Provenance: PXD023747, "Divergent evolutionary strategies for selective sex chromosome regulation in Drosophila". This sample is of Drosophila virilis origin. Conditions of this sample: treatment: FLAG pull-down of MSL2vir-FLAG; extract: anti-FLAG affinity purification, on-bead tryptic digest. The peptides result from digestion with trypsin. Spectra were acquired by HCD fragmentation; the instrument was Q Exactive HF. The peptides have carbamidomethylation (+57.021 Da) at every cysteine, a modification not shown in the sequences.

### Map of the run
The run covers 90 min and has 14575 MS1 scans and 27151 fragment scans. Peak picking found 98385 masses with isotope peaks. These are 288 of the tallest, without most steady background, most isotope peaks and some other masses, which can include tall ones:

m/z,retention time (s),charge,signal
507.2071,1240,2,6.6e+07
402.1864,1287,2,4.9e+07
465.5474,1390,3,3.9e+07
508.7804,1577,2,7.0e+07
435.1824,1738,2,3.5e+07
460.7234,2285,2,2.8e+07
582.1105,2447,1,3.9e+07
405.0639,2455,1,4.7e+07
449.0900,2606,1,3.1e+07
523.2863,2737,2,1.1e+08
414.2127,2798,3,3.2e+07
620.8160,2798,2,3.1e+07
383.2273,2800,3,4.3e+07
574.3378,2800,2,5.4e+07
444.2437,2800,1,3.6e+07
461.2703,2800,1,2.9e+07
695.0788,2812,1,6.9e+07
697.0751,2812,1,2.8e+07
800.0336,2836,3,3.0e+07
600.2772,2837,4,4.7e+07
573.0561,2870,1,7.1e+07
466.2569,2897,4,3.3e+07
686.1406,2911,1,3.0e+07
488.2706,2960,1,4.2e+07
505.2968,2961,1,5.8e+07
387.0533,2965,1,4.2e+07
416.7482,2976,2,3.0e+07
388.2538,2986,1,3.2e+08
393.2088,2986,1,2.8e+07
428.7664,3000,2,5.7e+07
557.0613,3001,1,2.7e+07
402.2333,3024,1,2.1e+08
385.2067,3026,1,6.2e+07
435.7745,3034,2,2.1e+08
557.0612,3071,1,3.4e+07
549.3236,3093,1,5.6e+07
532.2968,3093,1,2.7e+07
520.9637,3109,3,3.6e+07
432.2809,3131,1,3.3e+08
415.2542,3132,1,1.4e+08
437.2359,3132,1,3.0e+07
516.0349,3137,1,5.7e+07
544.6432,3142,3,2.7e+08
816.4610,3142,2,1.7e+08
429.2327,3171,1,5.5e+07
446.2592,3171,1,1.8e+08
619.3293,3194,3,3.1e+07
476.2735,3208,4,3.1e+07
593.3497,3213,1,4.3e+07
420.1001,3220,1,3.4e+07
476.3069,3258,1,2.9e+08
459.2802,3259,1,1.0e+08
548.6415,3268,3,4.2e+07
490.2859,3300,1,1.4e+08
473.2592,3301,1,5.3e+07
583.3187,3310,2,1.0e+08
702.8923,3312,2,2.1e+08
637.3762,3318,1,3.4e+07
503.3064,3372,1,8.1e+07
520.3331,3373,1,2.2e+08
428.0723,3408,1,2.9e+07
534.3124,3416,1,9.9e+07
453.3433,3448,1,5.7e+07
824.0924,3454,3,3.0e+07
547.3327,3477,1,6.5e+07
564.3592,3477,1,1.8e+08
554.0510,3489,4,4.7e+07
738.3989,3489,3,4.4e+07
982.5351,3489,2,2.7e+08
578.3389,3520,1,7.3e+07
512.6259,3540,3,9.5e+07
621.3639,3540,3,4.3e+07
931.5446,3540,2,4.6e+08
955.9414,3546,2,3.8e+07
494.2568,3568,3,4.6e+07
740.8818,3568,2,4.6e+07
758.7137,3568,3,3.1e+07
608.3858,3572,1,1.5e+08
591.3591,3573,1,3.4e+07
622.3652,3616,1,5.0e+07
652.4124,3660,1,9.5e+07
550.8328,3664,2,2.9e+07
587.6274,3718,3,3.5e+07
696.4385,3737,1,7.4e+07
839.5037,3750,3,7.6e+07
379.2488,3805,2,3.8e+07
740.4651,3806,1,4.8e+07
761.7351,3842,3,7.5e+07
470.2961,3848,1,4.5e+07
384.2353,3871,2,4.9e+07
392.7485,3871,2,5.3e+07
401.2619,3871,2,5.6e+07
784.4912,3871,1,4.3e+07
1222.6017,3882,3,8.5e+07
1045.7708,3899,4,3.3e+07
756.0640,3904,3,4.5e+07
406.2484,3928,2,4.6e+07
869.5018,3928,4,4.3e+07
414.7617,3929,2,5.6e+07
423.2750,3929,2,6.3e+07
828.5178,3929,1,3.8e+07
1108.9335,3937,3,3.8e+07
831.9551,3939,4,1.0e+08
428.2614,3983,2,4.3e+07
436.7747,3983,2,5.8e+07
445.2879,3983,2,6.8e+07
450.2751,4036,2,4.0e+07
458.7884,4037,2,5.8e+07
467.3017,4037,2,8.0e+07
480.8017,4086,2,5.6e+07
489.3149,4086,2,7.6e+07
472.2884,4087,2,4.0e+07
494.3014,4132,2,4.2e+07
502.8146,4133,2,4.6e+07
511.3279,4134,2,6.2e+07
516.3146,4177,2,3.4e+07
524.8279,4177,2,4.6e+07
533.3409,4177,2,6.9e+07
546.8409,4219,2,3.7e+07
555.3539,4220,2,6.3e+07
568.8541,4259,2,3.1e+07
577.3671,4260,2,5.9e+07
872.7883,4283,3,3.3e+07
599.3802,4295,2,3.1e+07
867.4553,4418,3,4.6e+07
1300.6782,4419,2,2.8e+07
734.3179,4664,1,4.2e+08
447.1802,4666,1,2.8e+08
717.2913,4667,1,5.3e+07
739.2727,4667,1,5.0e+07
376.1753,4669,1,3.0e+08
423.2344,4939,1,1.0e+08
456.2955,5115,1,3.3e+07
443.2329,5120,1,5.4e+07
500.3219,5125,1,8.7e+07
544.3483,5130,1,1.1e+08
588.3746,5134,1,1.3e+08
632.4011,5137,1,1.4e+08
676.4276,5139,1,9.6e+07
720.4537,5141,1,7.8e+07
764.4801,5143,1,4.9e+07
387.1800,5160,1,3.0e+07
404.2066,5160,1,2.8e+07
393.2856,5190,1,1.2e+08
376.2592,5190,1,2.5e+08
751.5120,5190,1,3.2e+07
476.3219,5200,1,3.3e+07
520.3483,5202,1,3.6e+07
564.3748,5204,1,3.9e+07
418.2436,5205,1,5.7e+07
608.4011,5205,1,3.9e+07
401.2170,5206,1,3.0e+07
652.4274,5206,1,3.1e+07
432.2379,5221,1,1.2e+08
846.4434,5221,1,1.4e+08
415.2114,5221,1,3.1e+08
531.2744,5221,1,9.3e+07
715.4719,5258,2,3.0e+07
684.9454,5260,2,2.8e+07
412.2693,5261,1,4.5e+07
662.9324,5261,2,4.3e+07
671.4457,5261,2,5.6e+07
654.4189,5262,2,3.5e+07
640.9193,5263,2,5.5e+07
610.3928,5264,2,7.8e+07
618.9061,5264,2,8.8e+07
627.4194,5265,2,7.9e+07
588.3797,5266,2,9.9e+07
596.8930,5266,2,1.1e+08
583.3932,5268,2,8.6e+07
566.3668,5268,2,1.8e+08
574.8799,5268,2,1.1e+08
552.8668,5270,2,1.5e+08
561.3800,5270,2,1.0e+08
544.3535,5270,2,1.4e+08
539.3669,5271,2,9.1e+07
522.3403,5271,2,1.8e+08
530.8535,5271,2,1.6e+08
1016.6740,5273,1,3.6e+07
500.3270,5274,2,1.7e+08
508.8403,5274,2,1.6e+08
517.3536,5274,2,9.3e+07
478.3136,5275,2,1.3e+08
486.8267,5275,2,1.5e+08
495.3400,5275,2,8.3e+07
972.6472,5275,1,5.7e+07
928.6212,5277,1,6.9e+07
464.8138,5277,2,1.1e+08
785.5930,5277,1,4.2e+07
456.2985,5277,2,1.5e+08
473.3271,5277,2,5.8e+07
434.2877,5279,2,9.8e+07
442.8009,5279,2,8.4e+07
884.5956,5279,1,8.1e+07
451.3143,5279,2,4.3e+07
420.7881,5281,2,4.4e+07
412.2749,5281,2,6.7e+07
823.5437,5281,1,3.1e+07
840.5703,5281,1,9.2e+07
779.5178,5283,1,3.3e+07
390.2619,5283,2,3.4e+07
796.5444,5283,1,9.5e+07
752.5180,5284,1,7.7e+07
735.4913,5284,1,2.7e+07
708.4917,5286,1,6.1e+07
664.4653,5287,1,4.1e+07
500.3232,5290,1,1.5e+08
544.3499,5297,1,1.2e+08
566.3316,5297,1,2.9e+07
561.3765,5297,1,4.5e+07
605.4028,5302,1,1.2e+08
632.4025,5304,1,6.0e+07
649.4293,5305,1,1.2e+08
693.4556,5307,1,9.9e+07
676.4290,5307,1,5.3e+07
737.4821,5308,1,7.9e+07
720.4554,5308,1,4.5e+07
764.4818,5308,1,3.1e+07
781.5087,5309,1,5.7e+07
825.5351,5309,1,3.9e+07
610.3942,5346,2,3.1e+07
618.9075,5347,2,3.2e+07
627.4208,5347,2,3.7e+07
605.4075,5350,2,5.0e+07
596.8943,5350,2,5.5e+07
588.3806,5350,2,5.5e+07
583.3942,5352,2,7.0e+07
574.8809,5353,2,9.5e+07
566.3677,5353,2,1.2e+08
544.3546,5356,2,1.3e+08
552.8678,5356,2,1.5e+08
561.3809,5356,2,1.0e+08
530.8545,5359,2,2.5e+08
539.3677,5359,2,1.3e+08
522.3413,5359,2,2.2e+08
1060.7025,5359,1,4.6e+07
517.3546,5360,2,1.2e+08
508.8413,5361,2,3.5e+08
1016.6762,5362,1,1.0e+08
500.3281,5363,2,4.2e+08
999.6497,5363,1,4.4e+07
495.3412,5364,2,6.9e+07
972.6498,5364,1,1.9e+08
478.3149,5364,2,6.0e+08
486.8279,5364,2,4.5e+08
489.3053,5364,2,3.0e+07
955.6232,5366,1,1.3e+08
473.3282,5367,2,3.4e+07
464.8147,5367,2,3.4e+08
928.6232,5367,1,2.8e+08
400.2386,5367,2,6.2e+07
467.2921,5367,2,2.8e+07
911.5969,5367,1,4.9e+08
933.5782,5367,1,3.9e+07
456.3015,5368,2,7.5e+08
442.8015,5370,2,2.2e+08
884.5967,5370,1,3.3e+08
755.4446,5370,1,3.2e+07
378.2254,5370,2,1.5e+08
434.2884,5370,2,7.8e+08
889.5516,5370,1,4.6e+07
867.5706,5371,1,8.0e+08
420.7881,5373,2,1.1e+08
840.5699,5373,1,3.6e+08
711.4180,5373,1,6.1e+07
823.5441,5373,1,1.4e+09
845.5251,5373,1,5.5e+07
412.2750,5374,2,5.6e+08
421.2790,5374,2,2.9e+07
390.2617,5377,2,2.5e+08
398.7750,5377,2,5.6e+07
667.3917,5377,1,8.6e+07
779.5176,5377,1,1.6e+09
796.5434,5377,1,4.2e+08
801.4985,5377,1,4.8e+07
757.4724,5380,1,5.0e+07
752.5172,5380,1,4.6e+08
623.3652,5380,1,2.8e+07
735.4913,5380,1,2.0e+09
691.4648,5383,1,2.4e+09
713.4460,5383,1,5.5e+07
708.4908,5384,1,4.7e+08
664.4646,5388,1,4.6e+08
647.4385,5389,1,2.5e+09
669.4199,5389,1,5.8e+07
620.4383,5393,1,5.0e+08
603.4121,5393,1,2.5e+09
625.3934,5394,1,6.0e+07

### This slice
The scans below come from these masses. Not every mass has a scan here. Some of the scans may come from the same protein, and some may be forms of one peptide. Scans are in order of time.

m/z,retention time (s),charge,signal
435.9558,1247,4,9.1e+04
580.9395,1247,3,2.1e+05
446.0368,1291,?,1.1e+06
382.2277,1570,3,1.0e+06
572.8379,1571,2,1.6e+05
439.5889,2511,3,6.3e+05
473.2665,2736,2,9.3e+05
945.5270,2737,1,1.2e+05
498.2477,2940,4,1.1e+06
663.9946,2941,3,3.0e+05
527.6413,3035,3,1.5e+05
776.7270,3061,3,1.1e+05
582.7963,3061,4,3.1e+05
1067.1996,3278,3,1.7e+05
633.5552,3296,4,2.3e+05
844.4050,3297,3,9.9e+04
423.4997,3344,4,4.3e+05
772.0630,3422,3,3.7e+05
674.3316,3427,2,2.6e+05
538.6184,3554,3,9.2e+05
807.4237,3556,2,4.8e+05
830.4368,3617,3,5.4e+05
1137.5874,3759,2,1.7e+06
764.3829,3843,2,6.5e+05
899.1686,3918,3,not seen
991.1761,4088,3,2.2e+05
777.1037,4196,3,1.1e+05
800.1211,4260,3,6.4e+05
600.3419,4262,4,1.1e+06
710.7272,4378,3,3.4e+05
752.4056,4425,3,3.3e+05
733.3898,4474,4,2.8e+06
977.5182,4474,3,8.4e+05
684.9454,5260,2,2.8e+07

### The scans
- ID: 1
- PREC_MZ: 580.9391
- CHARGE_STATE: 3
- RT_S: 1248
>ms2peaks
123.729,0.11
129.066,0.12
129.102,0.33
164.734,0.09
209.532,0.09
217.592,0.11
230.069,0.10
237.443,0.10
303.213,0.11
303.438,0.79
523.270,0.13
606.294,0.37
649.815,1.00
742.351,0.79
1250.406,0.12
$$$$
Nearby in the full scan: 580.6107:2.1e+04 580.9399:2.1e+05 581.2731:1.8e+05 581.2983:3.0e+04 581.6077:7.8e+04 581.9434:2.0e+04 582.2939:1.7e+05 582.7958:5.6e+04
Putative peptide: GAEGQSGGTTESRPHGGR 0.90
Source protein: La-related protein 1 (Dvir\GJ24490, B4LYK3)
Marked peaks: b(2) 129.066, y(5) 523.270, y(12)^2 606.294, y(13)^2 649.815, y(15)^2 742.351

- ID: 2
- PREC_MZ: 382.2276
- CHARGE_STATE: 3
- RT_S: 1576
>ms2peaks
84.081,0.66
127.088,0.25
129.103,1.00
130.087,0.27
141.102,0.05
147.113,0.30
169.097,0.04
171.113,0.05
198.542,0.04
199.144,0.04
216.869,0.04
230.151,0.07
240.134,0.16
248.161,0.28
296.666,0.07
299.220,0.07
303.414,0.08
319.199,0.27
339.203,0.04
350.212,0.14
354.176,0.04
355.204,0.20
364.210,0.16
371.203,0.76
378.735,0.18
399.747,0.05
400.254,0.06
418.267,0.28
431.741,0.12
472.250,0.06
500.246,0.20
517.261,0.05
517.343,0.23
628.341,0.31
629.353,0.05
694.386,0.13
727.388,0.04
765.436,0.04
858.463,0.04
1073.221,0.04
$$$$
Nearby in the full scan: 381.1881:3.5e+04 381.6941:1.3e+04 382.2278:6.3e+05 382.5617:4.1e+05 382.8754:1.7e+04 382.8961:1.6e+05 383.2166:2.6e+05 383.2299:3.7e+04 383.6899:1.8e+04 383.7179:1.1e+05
Putative peptide: RVDEKVVATK 0.99
Source protein: Exosome complex component RRP40 (Dvir\GJ22758, B4LVK2)
Marked peaks: imm(K-NH3) 84.081, y(1)-H2O 129.103, y(1)-NH3 130.087, y(1) 147.113, int VA 171.113, int VV 199.144, y(2)-H2O 230.151, y(2) 248.161, y(3) 319.199, b(3)-NH3 354.176, b(6)-H2O^2 355.204, b(6)^2 364.210, b(3) 371.203, y(7)-H2O^2 378.735, y(4)-H2O 400.254, y(4) 418.267, a(4) 472.250, b(4) 500.246, y(5) 517.343, b(5) 628.341

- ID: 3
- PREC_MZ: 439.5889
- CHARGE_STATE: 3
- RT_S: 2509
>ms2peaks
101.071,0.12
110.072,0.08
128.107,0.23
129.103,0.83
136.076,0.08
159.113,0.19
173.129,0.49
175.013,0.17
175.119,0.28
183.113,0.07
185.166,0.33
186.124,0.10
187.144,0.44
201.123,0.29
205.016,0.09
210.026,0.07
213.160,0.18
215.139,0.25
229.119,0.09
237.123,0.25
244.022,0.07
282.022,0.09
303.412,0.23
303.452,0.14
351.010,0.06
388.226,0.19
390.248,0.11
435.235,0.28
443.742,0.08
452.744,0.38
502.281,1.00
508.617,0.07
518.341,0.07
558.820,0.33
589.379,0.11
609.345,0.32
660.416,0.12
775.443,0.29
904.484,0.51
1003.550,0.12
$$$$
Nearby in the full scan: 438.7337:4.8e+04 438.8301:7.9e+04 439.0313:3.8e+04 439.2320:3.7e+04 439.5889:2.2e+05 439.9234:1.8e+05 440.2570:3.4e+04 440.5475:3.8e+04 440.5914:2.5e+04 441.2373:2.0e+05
Putative peptide: VTIVEDAAKSKR 0.99
Source protein: Exosome complex component RRP40 (Dvir\GJ22758, B4LVK2)
Marked peaks: a(2) 173.129, y(1) 175.119, b(2)-H2O 183.113, int IV-CO 185.166, int TI-CO 187.144, b(2) 201.123, int IV 213.160, int TI 215.139, int VE 229.119, y(7)^2 388.226, y(3) 390.248, y(8)-H2O^2 443.742, y(8)^2 452.744, y(9)^2 502.281, y(4) 518.341, y(10)^2 558.820, y(5) 589.379, y(11)^2 609.345, y(6) 660.416, y(7) 775.443, y(8) 904.484, y(9) 1003.550

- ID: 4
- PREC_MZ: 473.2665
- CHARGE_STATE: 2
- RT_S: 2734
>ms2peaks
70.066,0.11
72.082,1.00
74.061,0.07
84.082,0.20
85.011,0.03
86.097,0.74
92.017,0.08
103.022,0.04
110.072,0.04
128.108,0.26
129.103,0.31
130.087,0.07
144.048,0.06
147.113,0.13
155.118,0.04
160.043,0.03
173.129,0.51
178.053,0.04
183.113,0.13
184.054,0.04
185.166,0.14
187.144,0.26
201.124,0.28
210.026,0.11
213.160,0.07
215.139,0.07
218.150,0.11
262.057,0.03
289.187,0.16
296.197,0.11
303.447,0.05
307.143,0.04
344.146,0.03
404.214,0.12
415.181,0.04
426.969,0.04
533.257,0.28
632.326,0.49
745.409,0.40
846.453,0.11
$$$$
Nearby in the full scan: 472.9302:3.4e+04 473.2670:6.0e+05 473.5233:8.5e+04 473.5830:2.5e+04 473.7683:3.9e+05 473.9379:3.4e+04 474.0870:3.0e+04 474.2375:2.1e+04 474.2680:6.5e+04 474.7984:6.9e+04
Compared with scan 3, this peptide measures about 371.23 Da lighter. Shared peaks include that scan's b(2). Shifted by that mass: that scan's y(4) to 147.113 (y(1) here), y(5) to 218.150 (y(2) here), y(6) to 289.187 (y(3) here), y(7) to 404.214 (y(4) here), y(8) to 533.257 (y(5) here).
Putative peptide: VTIVEDAAK 0.99
Source protein: Exosome complex component RRP40 (Dvir\GJ22758, B4LVK2)
Marked peaks: imm(V) 72.082, imm(T) 74.061, imm(K-NH3) 84.082, imm(L/I) 86.097, y(1)-H2O 129.103, y(1)-NH3 130.087, y(1) 147.113, a(2) 173.129, b(2)-H2O 183.113, int IV-CO 185.166, int TI-CO 187.144, b(2) 201.124, int IV 213.160, int TI 215.139, y(2) 218.150, y(3) 289.187, b(3)-H2O 296.197, int VED 344.146, y(4) 404.214, int VEDA 415.181, y(5) 533.257, y(6) 632.326, y(7) 745.409, y(8) 846.453

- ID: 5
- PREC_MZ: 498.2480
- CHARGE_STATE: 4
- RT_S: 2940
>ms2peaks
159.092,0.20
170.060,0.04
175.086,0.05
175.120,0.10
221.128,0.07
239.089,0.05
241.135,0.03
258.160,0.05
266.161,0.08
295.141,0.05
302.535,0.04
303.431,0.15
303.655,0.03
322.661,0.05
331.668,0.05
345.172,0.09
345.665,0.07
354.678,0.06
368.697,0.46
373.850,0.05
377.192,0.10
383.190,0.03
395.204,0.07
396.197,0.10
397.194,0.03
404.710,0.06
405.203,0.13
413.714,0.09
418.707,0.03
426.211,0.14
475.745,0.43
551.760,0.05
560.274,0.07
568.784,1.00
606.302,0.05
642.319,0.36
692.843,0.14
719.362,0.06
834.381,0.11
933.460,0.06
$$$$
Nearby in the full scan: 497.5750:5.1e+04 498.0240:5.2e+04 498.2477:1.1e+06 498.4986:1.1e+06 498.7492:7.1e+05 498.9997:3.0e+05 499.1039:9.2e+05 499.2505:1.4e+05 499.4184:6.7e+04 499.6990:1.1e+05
Putative peptide: HKEPNTFWVDNYQRR 0.99
Source protein: Exosome complex component RRP40 (Dvir\GJ22758, B4LVK2)
Marked peaks: imm(W) 159.092, y(1) 175.120, b(2) 266.161, b(5)-NH3^2 295.141, b(5)^2 303.655, b(6)-H2O^2 345.172, b(6)-NH3^2 345.665, y(5)^2 368.697, b(3)-H2O 377.192, b(3) 395.204, b(7)-H2O^2 418.707, y(6)^2 426.211, y(7)^2 475.745, y(8)-NH3^2 560.274, y(8)^2 568.784, b(5) 606.302, y(9)^2 642.319, y(10)^2 692.843, y(5)-NH3 719.362, y(6)-NH3 834.381, y(7)-NH3 933.460

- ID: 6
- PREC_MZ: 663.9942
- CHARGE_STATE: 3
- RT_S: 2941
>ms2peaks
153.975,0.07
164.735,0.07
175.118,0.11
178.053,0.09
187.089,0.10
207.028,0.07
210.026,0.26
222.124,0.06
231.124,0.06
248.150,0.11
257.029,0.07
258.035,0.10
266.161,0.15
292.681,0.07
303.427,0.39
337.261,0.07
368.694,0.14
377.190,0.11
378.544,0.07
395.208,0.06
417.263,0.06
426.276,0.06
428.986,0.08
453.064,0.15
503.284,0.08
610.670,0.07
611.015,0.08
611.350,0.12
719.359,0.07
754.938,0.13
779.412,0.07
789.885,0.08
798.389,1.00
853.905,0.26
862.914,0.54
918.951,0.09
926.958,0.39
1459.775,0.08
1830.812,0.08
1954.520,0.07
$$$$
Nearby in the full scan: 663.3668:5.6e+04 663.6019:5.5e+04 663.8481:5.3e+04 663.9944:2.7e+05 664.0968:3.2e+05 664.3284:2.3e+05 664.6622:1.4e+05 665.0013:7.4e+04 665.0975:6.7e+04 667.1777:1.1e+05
Same neutral mass as scan 5, in a different charge state and at about the same time. Recurring here: scan 5's b(2), b(3), y(1) and y(5)^2.
Putative peptide: HKEPNTFWVDNYQRR 0.90
Source protein: Exosome complex component RRP40 (Dvir\GJ22758, B4LVK2)
Marked peaks: y(1) 175.118, b(2)-H2O 248.150, b(2) 266.161, y(5)^2 368.694, b(3)-H2O 377.190, b(3) 395.208, y(5)-NH3 719.359, y(12)-NH3^2 789.885, y(12)^2 798.389, y(13)-H2O^2 853.905, y(13)^2 862.914, y(14)^2 926.958

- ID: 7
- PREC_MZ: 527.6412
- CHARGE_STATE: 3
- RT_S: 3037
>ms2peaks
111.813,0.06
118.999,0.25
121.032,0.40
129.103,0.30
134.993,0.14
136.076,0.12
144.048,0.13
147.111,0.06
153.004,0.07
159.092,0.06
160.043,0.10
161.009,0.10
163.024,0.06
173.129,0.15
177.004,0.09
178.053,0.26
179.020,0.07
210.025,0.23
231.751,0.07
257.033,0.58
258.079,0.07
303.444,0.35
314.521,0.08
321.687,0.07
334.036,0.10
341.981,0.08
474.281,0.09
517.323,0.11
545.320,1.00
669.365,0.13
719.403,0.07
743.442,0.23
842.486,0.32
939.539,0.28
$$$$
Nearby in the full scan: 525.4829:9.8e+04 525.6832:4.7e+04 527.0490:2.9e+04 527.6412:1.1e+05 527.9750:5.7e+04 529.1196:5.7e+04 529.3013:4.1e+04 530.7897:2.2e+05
Putative peptide: RFVAAPPPKVNAWK 0.85 / none of these 0.15
Source protein: La-related protein 1 (Dvir\GJ24490, B4LYK3)
Marked peaks: y(1)-H2O 129.103, y(1) 147.111, imm(W) 159.092, b(6)^2 321.687, b(4) 474.281, a(5) 517.323, b(5) 545.320, y(7) 842.486, y(8) 939.539

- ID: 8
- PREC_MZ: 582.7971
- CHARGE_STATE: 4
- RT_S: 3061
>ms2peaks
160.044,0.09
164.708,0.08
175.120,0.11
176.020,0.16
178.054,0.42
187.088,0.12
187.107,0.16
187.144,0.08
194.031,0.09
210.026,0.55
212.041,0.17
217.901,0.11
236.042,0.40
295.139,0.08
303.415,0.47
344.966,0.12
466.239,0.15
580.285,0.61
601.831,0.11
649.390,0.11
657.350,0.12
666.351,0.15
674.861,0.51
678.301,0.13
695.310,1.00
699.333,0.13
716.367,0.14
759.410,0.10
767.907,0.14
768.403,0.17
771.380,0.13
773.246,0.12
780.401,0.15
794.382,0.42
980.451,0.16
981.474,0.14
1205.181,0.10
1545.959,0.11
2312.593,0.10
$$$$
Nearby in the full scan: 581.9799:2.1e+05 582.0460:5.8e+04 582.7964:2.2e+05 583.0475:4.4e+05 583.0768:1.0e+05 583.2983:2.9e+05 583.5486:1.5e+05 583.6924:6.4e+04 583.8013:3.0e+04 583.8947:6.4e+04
Putative peptide: AGPLRHKEPNTFWVDNYQR 0.90
Source protein: Exosome complex component RRP40 (Dvir\GJ22758, B4LVK2)
Marked peaks: y(1) 175.120, y(3) 466.239, y(4) 580.285, b(12)-NH3^2 666.351, b(12)^2 674.861, y(5) 695.310, b(13)^2 767.907, b(13)^2 M+1 768.403, y(6) 794.382, y(7) 980.451

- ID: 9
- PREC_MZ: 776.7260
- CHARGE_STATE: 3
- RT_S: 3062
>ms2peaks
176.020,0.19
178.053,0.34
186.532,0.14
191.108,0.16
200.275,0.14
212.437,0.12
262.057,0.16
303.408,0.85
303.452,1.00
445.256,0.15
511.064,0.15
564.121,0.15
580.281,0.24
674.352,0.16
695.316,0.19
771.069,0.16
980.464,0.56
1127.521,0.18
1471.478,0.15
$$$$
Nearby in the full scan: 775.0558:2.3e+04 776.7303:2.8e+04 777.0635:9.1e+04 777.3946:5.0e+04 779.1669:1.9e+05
Same neutral mass as scan 8, at another charge and at about the same time. Shared peaks include scan 8's y(4), y(5) and y(7).
Putative peptide: AGPLRHKEPNTFWVDNYQR 0.90
Source protein: Exosome complex component RRP40 (Dvir\GJ22758, B4LVK2)
Marked peaks: b(8)^2 445.256, y(4) 580.281, y(5) 695.316, y(7) 980.464, y(8) 1127.521

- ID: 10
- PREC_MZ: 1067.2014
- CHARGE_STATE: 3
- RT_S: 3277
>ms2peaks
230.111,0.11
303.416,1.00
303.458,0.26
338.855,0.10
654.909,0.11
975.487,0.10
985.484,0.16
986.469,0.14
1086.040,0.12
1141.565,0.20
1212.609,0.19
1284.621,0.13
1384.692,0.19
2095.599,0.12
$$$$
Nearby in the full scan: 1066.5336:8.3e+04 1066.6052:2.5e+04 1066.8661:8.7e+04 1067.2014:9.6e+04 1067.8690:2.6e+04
Putative peptide: ASNSTTGPVAAAPTSSSALAATAAGVSTSSSSSSKK with an M+2 precursor 0.60 / none of these 0.40
Source protein: La-related protein 1 (Dvir\GJ24490, B4LYK3), if the peptide is right
Marked peaks: y(10) 985.484, y(12) 1141.565, y(13) 1212.609, y(15) 1384.692

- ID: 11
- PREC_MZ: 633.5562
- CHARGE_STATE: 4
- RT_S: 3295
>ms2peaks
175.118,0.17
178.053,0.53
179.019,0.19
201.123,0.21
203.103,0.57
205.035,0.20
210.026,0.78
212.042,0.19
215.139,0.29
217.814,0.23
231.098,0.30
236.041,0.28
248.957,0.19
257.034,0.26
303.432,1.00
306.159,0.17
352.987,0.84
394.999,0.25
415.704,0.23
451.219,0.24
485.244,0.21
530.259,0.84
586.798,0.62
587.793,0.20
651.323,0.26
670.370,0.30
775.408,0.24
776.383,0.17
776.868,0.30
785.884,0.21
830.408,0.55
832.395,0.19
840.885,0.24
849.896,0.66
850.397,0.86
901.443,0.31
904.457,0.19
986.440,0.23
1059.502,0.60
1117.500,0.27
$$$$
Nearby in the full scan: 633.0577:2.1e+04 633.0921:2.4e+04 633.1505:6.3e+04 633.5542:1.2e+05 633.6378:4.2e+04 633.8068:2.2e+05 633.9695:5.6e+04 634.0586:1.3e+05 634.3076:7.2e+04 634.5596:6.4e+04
Putative peptide: TEVQHYSGTNIELGTACGKYFR 0.90
Source protein: Large ribosomal subunit protein eL30 (Dvir\GJ18560, B4MGB7)
Marked peaks: y(1) 175.118, a(2) 203.103, b(2) 231.098, y(6)^2 415.704, y(7)^2 451.219, y(3) 485.244, y(9)^2 530.259, y(10)^2 586.798, y(11)^2 651.323, y(5) 670.370, y(6) 830.408, y(7) 901.443, b(9)-NH3 986.440, y(9) 1059.502, b(10) 1117.500

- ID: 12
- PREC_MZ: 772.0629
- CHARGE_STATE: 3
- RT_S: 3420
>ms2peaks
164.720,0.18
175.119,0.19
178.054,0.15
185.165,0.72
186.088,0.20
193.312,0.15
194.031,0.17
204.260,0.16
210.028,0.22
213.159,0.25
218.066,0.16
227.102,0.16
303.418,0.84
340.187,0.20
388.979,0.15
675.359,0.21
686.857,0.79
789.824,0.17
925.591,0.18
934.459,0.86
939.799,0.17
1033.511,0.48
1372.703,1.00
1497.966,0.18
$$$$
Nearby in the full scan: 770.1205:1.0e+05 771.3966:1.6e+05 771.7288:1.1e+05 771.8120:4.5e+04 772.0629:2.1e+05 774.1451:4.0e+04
Putative peptide: VLNANADIEPELVCVNSNGKR with an M+2 precursor 0.85 / none of these 0.15
Source protein: Exosome complex component RRP40 (Dvir\GJ22758, B4LVK2)
Marked peaks: y(1) 175.119, a(2) 185.165, int NA 186.088, b(2) 213.159, int EP 227.102, int IEP 340.187, y(6) 675.359, y(12)^2 686.857, y(8) 934.459, y(9) 1033.511, y(12) 1372.703

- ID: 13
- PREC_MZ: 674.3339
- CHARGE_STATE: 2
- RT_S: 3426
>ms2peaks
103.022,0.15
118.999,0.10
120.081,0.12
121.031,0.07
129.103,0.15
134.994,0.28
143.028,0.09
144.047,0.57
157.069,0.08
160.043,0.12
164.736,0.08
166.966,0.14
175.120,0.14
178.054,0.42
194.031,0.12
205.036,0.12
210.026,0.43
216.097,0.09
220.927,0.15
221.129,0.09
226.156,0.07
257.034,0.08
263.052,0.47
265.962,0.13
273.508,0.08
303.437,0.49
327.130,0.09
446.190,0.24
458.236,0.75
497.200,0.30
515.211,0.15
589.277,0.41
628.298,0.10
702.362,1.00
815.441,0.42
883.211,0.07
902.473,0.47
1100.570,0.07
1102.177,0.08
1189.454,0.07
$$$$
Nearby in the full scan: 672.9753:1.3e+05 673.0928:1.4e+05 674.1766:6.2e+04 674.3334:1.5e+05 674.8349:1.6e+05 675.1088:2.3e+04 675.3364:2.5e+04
Putative peptide: [Acetyl]-STNTSIIMPGER 0.99
Source protein: Exosome complex component RRP40 (Dvir\GJ22758, B4LVK2)
Marked peaks: y(1) 175.120, int TN 216.097, b(3)-H2O 327.130, b(4) 446.190, y(4) 458.236, b(5)-H2O 515.211, y(5) 589.277, b(6)-H2O 628.298, y(6) 702.362, y(7) 815.441, y(8) 902.473

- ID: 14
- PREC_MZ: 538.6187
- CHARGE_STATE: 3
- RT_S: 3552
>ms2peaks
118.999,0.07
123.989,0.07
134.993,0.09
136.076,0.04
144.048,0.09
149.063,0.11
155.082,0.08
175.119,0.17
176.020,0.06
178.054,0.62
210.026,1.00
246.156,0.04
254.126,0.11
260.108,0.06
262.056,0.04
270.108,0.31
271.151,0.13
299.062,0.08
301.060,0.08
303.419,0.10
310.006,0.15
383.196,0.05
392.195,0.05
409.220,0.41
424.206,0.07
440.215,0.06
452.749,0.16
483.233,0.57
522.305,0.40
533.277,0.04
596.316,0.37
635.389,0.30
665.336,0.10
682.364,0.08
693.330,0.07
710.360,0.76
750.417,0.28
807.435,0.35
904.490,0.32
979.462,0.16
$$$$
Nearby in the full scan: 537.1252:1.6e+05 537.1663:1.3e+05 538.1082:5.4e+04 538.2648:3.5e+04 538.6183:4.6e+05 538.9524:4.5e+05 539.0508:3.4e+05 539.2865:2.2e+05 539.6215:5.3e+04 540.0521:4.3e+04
Putative peptide: NRPDLNPGDLLYAR 0.99
Source protein: Exosome complex component RRP40 (Dvir\GJ22758, B4LVK2)
Marked peaks: imm(Y) 136.076, int PG 155.082, y(1) 175.119, y(2) 246.156, b(2)-NH3 254.126, int PGD 270.108, b(2) 271.151, int PGDL 383.196, y(3)-NH3 392.195, y(3) 409.220, b(8)-NH3^2 424.206, int PDLN 440.215, y(8)^2 452.749, b(4) 483.233, y(4) 522.305, b(5) 596.316, y(5) 635.389, a(6) 682.364, b(6)-NH3 693.330, b(6) 710.360, y(6) 750.417, y(7) 807.435, y(8) 904.490, b(9) 979.462

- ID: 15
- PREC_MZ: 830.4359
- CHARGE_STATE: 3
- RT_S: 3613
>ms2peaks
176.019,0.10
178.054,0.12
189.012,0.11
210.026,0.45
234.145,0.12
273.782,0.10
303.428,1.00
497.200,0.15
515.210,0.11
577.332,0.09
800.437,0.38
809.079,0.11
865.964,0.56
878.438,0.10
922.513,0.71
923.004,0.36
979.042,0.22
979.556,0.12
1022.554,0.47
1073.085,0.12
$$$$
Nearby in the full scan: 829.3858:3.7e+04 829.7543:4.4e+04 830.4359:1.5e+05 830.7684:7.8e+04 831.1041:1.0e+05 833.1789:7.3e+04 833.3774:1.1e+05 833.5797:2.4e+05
Putative peptide: [Acetyl]-STNTSIIMPGERVTIVEDAAKSK 0.90
Source protein: Exosome complex component RRP40 (Dvir\GJ22758, B4LVK2)
Marked peaks: y(2) 234.145, b(5)-H2O 515.210, y(15)^2 800.437, y(16)^2 865.964, y(17)^2 922.513, y(18)^2 979.042, y(19)^2 1022.554, y(20)^2 1073.085

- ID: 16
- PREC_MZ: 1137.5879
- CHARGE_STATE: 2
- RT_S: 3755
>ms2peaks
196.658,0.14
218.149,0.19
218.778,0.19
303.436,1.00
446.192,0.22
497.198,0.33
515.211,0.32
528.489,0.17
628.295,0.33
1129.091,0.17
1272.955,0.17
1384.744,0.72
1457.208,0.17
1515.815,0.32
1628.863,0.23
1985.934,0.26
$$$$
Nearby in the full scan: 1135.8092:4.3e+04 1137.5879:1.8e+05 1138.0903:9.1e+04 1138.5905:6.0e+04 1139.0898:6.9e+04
Compared with scan 13, the neutral mass is about 926.51 Da heavier. Recurring here: that scan's b(4). Moved by the same mass: that scan's y(4) to 1384.744 (y(13) here), y(6) to 1628.863 (y(15) here).
Putative peptide: [Acetyl]-STNTSIIMPGERVTIVEDAAK 0.60 / none of these 0.40
Source protein: Exosome complex component RRP40 (Dvir\GJ22758, B4LVK2), if the peptide is right
Marked peaks: y(2) 218.149, b(4) 446.192, b(5)-H2O 515.211, b(6)-H2O 628.295, precursor-NH3^2 1129.091, y(13) 1384.744, y(15) 1628.863

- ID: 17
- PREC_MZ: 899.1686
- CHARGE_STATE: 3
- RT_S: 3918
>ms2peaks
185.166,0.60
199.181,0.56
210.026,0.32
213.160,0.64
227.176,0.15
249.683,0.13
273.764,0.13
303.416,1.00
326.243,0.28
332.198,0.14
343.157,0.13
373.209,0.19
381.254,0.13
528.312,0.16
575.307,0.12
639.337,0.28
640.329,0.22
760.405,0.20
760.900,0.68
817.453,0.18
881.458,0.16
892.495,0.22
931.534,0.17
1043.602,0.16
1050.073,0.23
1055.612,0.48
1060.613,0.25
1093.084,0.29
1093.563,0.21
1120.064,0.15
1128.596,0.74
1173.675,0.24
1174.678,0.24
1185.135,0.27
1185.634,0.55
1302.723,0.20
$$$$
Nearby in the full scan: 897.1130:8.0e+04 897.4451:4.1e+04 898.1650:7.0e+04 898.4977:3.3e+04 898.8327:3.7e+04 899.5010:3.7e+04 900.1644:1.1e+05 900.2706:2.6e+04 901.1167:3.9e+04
Putative peptide: LVLIASNTPALRKSEIEYYAMLAK with an M+1 precursor 0.60 / none of these 0.40
Source protein: Large ribosomal subunit protein eL30 (Dvir\GJ18560, B4MGB7), if the peptide is right
Marked peaks: a(2) 185.166, b(2) 213.160, b(3) 326.243, y(19)^2 1093.084, y(20)-NH3^2 1120.064, y(20)^2 1128.596, y(21)^2 1185.135, y(21)^2 M+1 1185.634

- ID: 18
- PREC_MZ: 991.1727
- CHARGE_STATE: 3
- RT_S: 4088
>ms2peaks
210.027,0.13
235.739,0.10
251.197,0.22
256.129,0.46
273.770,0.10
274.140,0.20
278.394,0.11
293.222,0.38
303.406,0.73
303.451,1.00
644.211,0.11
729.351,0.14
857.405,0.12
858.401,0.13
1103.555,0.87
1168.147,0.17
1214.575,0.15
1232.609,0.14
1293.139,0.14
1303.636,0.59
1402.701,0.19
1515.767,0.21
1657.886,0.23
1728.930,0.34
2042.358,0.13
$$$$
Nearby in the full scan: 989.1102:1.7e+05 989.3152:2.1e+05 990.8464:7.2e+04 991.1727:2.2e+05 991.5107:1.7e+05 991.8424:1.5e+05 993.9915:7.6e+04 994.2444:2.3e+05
Putative peptide: TTALAAGTVEGDGVAAALVAEPEGMWKEVK 0.90
Source protein: La-related protein 1 (Dvir\GJ24490, B4LYK3)
Marked peaks: b(3)-H2O 256.129, b(3) 274.140, y(9) 1103.555, y(10)-H2O 1214.575, y(10) 1232.609, y(26)^2 1293.139, y(11) 1303.636, y(12) 1402.701, y(13) 1515.767, y(15) 1657.886, y(16) 1728.930

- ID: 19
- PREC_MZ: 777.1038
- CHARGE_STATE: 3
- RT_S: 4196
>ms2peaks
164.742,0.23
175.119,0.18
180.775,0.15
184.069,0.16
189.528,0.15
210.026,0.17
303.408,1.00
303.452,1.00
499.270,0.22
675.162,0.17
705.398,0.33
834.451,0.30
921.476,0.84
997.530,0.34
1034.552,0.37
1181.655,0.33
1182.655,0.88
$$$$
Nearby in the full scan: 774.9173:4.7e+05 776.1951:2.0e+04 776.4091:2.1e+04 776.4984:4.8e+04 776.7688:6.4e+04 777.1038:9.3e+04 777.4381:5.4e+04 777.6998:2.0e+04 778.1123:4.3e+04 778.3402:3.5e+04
Putative peptide: EAAIRDVLELALLSEAYPRAK with an M+1 precursor 0.90
Source protein: Exoribonuclease phosphorolytic domain-containing protein (Dvir\GJ23674, B4LWE8)
Marked peaks: b(9)^2 499.270, y(6) 705.398, y(7) 834.451, y(8) 921.476, b(9) 997.530, y(9) 1034.552, b(11) 1181.655, b(11) M+1 1182.655

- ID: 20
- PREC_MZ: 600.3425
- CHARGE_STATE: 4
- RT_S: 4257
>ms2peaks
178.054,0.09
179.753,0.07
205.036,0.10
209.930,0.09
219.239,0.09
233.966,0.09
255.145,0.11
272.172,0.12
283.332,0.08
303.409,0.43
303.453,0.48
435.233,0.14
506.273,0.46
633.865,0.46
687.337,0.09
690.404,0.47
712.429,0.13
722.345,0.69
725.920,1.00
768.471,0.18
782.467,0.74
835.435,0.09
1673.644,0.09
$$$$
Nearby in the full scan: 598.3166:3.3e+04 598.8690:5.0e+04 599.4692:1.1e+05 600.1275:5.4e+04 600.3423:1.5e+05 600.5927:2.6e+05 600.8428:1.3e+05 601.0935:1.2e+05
Putative peptide: IREAAIRDVLELALLSEAYPR 0.90
Source protein: Exoribonuclease phosphorolytic domain-containing protein (Dvir\GJ23674, B4LWE8)
Marked peaks: y(2)-NH3 255.145, y(2) 272.172, y(3) 435.233, y(4) 506.273, b(11)^2 633.865, b(12)^2 690.404, y(6) 722.345, b(13)^2 725.920, b(14)^2 782.467, y(7) 835.435

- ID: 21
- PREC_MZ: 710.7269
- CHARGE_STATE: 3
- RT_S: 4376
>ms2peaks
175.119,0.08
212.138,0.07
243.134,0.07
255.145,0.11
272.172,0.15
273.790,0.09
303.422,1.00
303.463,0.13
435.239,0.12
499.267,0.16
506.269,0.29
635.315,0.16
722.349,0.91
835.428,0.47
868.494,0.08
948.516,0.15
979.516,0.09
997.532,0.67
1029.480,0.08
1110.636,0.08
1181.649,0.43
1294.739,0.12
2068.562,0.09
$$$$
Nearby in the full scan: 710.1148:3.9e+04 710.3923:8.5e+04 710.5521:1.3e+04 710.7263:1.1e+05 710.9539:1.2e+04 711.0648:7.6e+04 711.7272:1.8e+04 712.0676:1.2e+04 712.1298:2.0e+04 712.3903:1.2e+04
Putative peptide: EAAIRDVLELALLSEAYPR with an M+1 precursor 0.99
Source protein: Exoribonuclease phosphorolytic domain-containing protein (Dvir\GJ23674, B4LWE8)
Marked peaks: y(1) 175.119, int LE 243.134, y(2)-NH3 255.145, y(2) 272.172, y(3) 435.239, b(9)^2 499.267, y(4) 506.269, y(5) 635.315, y(6) 722.349, y(7) 835.428, b(8) 868.494, y(8) 948.516, b(9)-H2O 979.516, b(9) 997.532, b(10) 1110.636, b(11) 1181.649, b(12) 1294.739

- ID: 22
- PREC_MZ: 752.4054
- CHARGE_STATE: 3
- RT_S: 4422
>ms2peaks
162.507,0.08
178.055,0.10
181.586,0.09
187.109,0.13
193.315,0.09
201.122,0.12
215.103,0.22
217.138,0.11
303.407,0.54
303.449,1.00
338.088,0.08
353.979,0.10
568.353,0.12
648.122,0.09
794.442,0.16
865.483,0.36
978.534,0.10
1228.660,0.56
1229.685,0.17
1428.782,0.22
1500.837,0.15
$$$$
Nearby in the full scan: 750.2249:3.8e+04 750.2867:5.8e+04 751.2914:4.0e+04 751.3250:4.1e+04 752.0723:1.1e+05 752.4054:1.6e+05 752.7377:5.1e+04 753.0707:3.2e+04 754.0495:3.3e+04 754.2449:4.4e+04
Putative peptide: VDIGAADLASISYLAFEAATKK with an M+1 precursor 0.60 / none of these 0.40
Source protein: Exosome complex component RRP40 (Dvir\GJ22758, B4LVK2), if the peptide is right
Marked peaks: a(2) 187.109, b(2) 215.103, y(7) 794.442, y(8) 865.483, y(11) 1228.660, y(13) 1428.782

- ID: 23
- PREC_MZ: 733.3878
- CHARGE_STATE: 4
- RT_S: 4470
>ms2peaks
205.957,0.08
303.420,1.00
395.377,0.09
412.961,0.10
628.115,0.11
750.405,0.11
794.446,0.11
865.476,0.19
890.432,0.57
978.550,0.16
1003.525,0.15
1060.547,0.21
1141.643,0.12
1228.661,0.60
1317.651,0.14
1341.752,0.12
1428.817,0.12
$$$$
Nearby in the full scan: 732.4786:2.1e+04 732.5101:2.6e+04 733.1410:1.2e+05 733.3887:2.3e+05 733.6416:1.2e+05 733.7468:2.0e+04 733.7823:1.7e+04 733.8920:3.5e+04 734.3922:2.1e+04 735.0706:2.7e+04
Putative peptide: AGDLYRVDIGAADLASISYLAFEAATKK with an M+1 precursor 0.90
Source protein: Exosome complex component RRP40 (Dvir\GJ22758, B4LVK2)
Marked peaks: y(14)^2 750.405, y(7) 794.446, y(8) 865.476, b(8) 890.432, y(9) 978.550, b(9) 1003.525, b(10) 1060.547, y(10) 1141.643, y(11) 1228.661, b(13) 1317.651, y(12) 1341.752

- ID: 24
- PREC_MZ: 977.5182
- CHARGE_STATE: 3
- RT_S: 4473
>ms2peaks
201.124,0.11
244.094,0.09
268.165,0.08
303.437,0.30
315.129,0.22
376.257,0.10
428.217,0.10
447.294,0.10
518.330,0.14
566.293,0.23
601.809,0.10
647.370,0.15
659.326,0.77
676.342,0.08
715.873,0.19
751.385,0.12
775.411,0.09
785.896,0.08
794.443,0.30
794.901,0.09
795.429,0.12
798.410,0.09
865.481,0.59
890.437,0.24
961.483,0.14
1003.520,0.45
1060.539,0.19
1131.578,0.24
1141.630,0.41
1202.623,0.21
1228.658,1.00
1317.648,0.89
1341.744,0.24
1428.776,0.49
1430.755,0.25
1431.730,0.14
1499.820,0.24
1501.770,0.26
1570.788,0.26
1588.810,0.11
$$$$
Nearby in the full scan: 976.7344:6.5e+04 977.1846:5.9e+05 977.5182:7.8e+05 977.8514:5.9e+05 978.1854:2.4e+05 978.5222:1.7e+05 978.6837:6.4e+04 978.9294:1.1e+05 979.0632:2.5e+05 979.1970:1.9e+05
Putative peptide: AGDLYRVDIGAADLASISYLAFEAATKK with an M+1 precursor 0.99
Source protein: Exosome complex component RRP40 (Dvir\GJ22758, B4LVK2)
Marked peaks: int SI 201.124, b(3) 244.094, int GAAD 315.129, y(3) 376.257, y(4) 447.294, y(5) 518.330, b(11)^2 566.293, b(12)^2 601.809, y(6) 647.370, b(13)^2 659.326, b(6) 676.342, b(14)^2 715.873, b(15)^2 751.385, b(7) 775.411, b(16)-H2O^2 785.896, y(7) 794.443, b(16)^2 794.901, y(8) 865.481, b(8) 890.437, b(9) 1003.520, b(10) 1060.539, b(11) 1131.578, y(10) 1141.630, b(12) 1202.623, y(11) 1228.658, b(13) 1317.648, y(12) 1341.744, y(13) 1428.776, y(14) 1499.820, b(15) 1501.770, b(16)-H2O 1570.788, b(16) 1588.810

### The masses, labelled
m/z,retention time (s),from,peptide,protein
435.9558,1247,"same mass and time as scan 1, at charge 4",GAEGQSGGTTESRPHGGR,La-related protein 1 (B4LYK3)
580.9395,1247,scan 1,GAEGQSGGTTESRPHGGR,La-related protein 1 (B4LYK3)
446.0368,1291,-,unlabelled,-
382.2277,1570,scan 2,RVDEKVVATK,Exosome complex component RRP40 (B4LVK2)
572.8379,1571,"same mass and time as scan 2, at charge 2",RVDEKVVATK,Exosome complex component RRP40 (B4LVK2)
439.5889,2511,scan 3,VTIVEDAAKSKR,Exosome complex component RRP40 (B4LVK2)
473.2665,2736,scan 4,VTIVEDAAK,Exosome complex component RRP40 (B4LVK2)
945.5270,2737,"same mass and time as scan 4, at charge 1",VTIVEDAAK,Exosome complex component RRP40 (B4LVK2)
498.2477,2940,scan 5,HKEPNTFWVDNYQRR,Exosome complex component RRP40 (B4LVK2)
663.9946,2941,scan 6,HKEPNTFWVDNYQRR,Exosome complex component RRP40 (B4LVK2)
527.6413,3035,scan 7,RFVAAPPPKVNAWK,La-related protein 1 (B4LYK3)
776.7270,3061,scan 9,AGPLRHKEPNTFWVDNYQR,Exosome complex component RRP40 (B4LVK2)
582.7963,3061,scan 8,AGPLRHKEPNTFWVDNYQR,Exosome complex component RRP40 (B4LVK2)
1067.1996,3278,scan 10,ASNSTTGPVAAAPTSSSALAATAAGVSTSSSSSSKK with an M+2 precursor (uncertain),"La-related protein 1 (B4LYK3), if the peptide is right"
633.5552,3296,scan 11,TEVQHYSGTNIELGTACGKYFR,Large ribosomal subunit protein eL30 (B4MGB7)
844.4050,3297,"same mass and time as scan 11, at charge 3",TEVQHYSGTNIELGTACGKYFR,Large ribosomal subunit protein eL30 (B4MGB7)
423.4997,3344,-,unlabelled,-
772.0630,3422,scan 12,VLNANADIEPELVCVNSNGKR with an M+2 precursor,Exosome complex component RRP40 (B4LVK2)
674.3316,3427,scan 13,[Acetyl]-STNTSIIMPGER,Exosome complex component RRP40 (B4LVK2)
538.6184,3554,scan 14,NRPDLNPGDLLYAR,Exosome complex component RRP40 (B4LVK2)
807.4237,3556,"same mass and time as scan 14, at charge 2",NRPDLNPGDLLYAR,Exosome complex component RRP40 (B4LVK2)
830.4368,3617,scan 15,[Acetyl]-STNTSIIMPGERVTIVEDAAKSK,Exosome complex component RRP40 (B4LVK2)
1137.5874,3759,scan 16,[Acetyl]-STNTSIIMPGERVTIVEDAAK (uncertain),"Exosome complex component RRP40 (B4LVK2), if the peptide is right"
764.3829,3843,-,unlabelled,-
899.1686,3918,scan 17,LVLIASNTPALRKSEIEYYAMLAK with an M+1 precursor (uncertain),"Large ribosomal subunit protein eL30 (B4MGB7), if the peptide is right"
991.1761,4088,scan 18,TTALAAGTVEGDGVAAALVAEPEGMWKEVK,La-related protein 1 (B4LYK3)
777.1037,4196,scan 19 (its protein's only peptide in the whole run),EAAIRDVLELALLSEAYPRAK with an M+1 precursor,Exoribonuclease phosphorolytic domain-containing protein (B4LWE8) (rests on one peptide)
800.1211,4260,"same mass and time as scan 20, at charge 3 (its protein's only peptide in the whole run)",IREAAIRDVLELALLSEAYPR,Exoribonuclease phosphorolytic domain-containing protein (B4LWE8) (rests on one peptide)
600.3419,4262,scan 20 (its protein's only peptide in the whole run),IREAAIRDVLELALLSEAYPR,Exoribonuclease phosphorolytic domain-containing protein (B4LWE8) (rests on one peptide)
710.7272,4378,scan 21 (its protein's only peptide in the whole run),EAAIRDVLELALLSEAYPR with an M+1 precursor,Exoribonuclease phosphorolytic domain-containing protein (B4LWE8) (rests on one peptide)
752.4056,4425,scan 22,VDIGAADLASISYLAFEAATKK with an M+1 precursor (uncertain),"Exosome complex component RRP40 (B4LVK2), if the peptide is right"
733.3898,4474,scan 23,AGDLYRVDIGAADLASISYLAFEAATKK with an M+1 precursor,Exosome complex component RRP40 (B4LVK2)
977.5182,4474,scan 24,AGDLYRVDIGAADLASISYLAFEAATKK with an M+1 precursor,Exosome complex component RRP40 (B4LVK2)
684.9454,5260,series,"probably a PEG-type polymer or detergent, in a series with steps of C2H4O",-

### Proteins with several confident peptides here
- Scans 1, 7 and 18: 3 peptides of La-related protein 1 (Dvir\GJ24490, B4LYK3). These scans cover residues 263-276, 593-610 and 980-1009 of its 1783 residues. Scan 10 may belong here too.
- Scans 2, 3, 4, 5, 6, 8, 9, 12, 13, 14, 15, 23 and 24: 10 peptides of Exosome complex component RRP40 (Dvir\GJ22758, B4LVK2). These scans cover residues 2-25, 34-63 and 80-142 of its 232 residues. Scans 16 and 22 may belong here too.
- Scans 19, 20 and 21: 3 peptides of Exoribonuclease phosphorolytic domain-containing protein (Dvir\GJ23674, B4LWE8). These scans cover residues 79-101 of its 240 residues.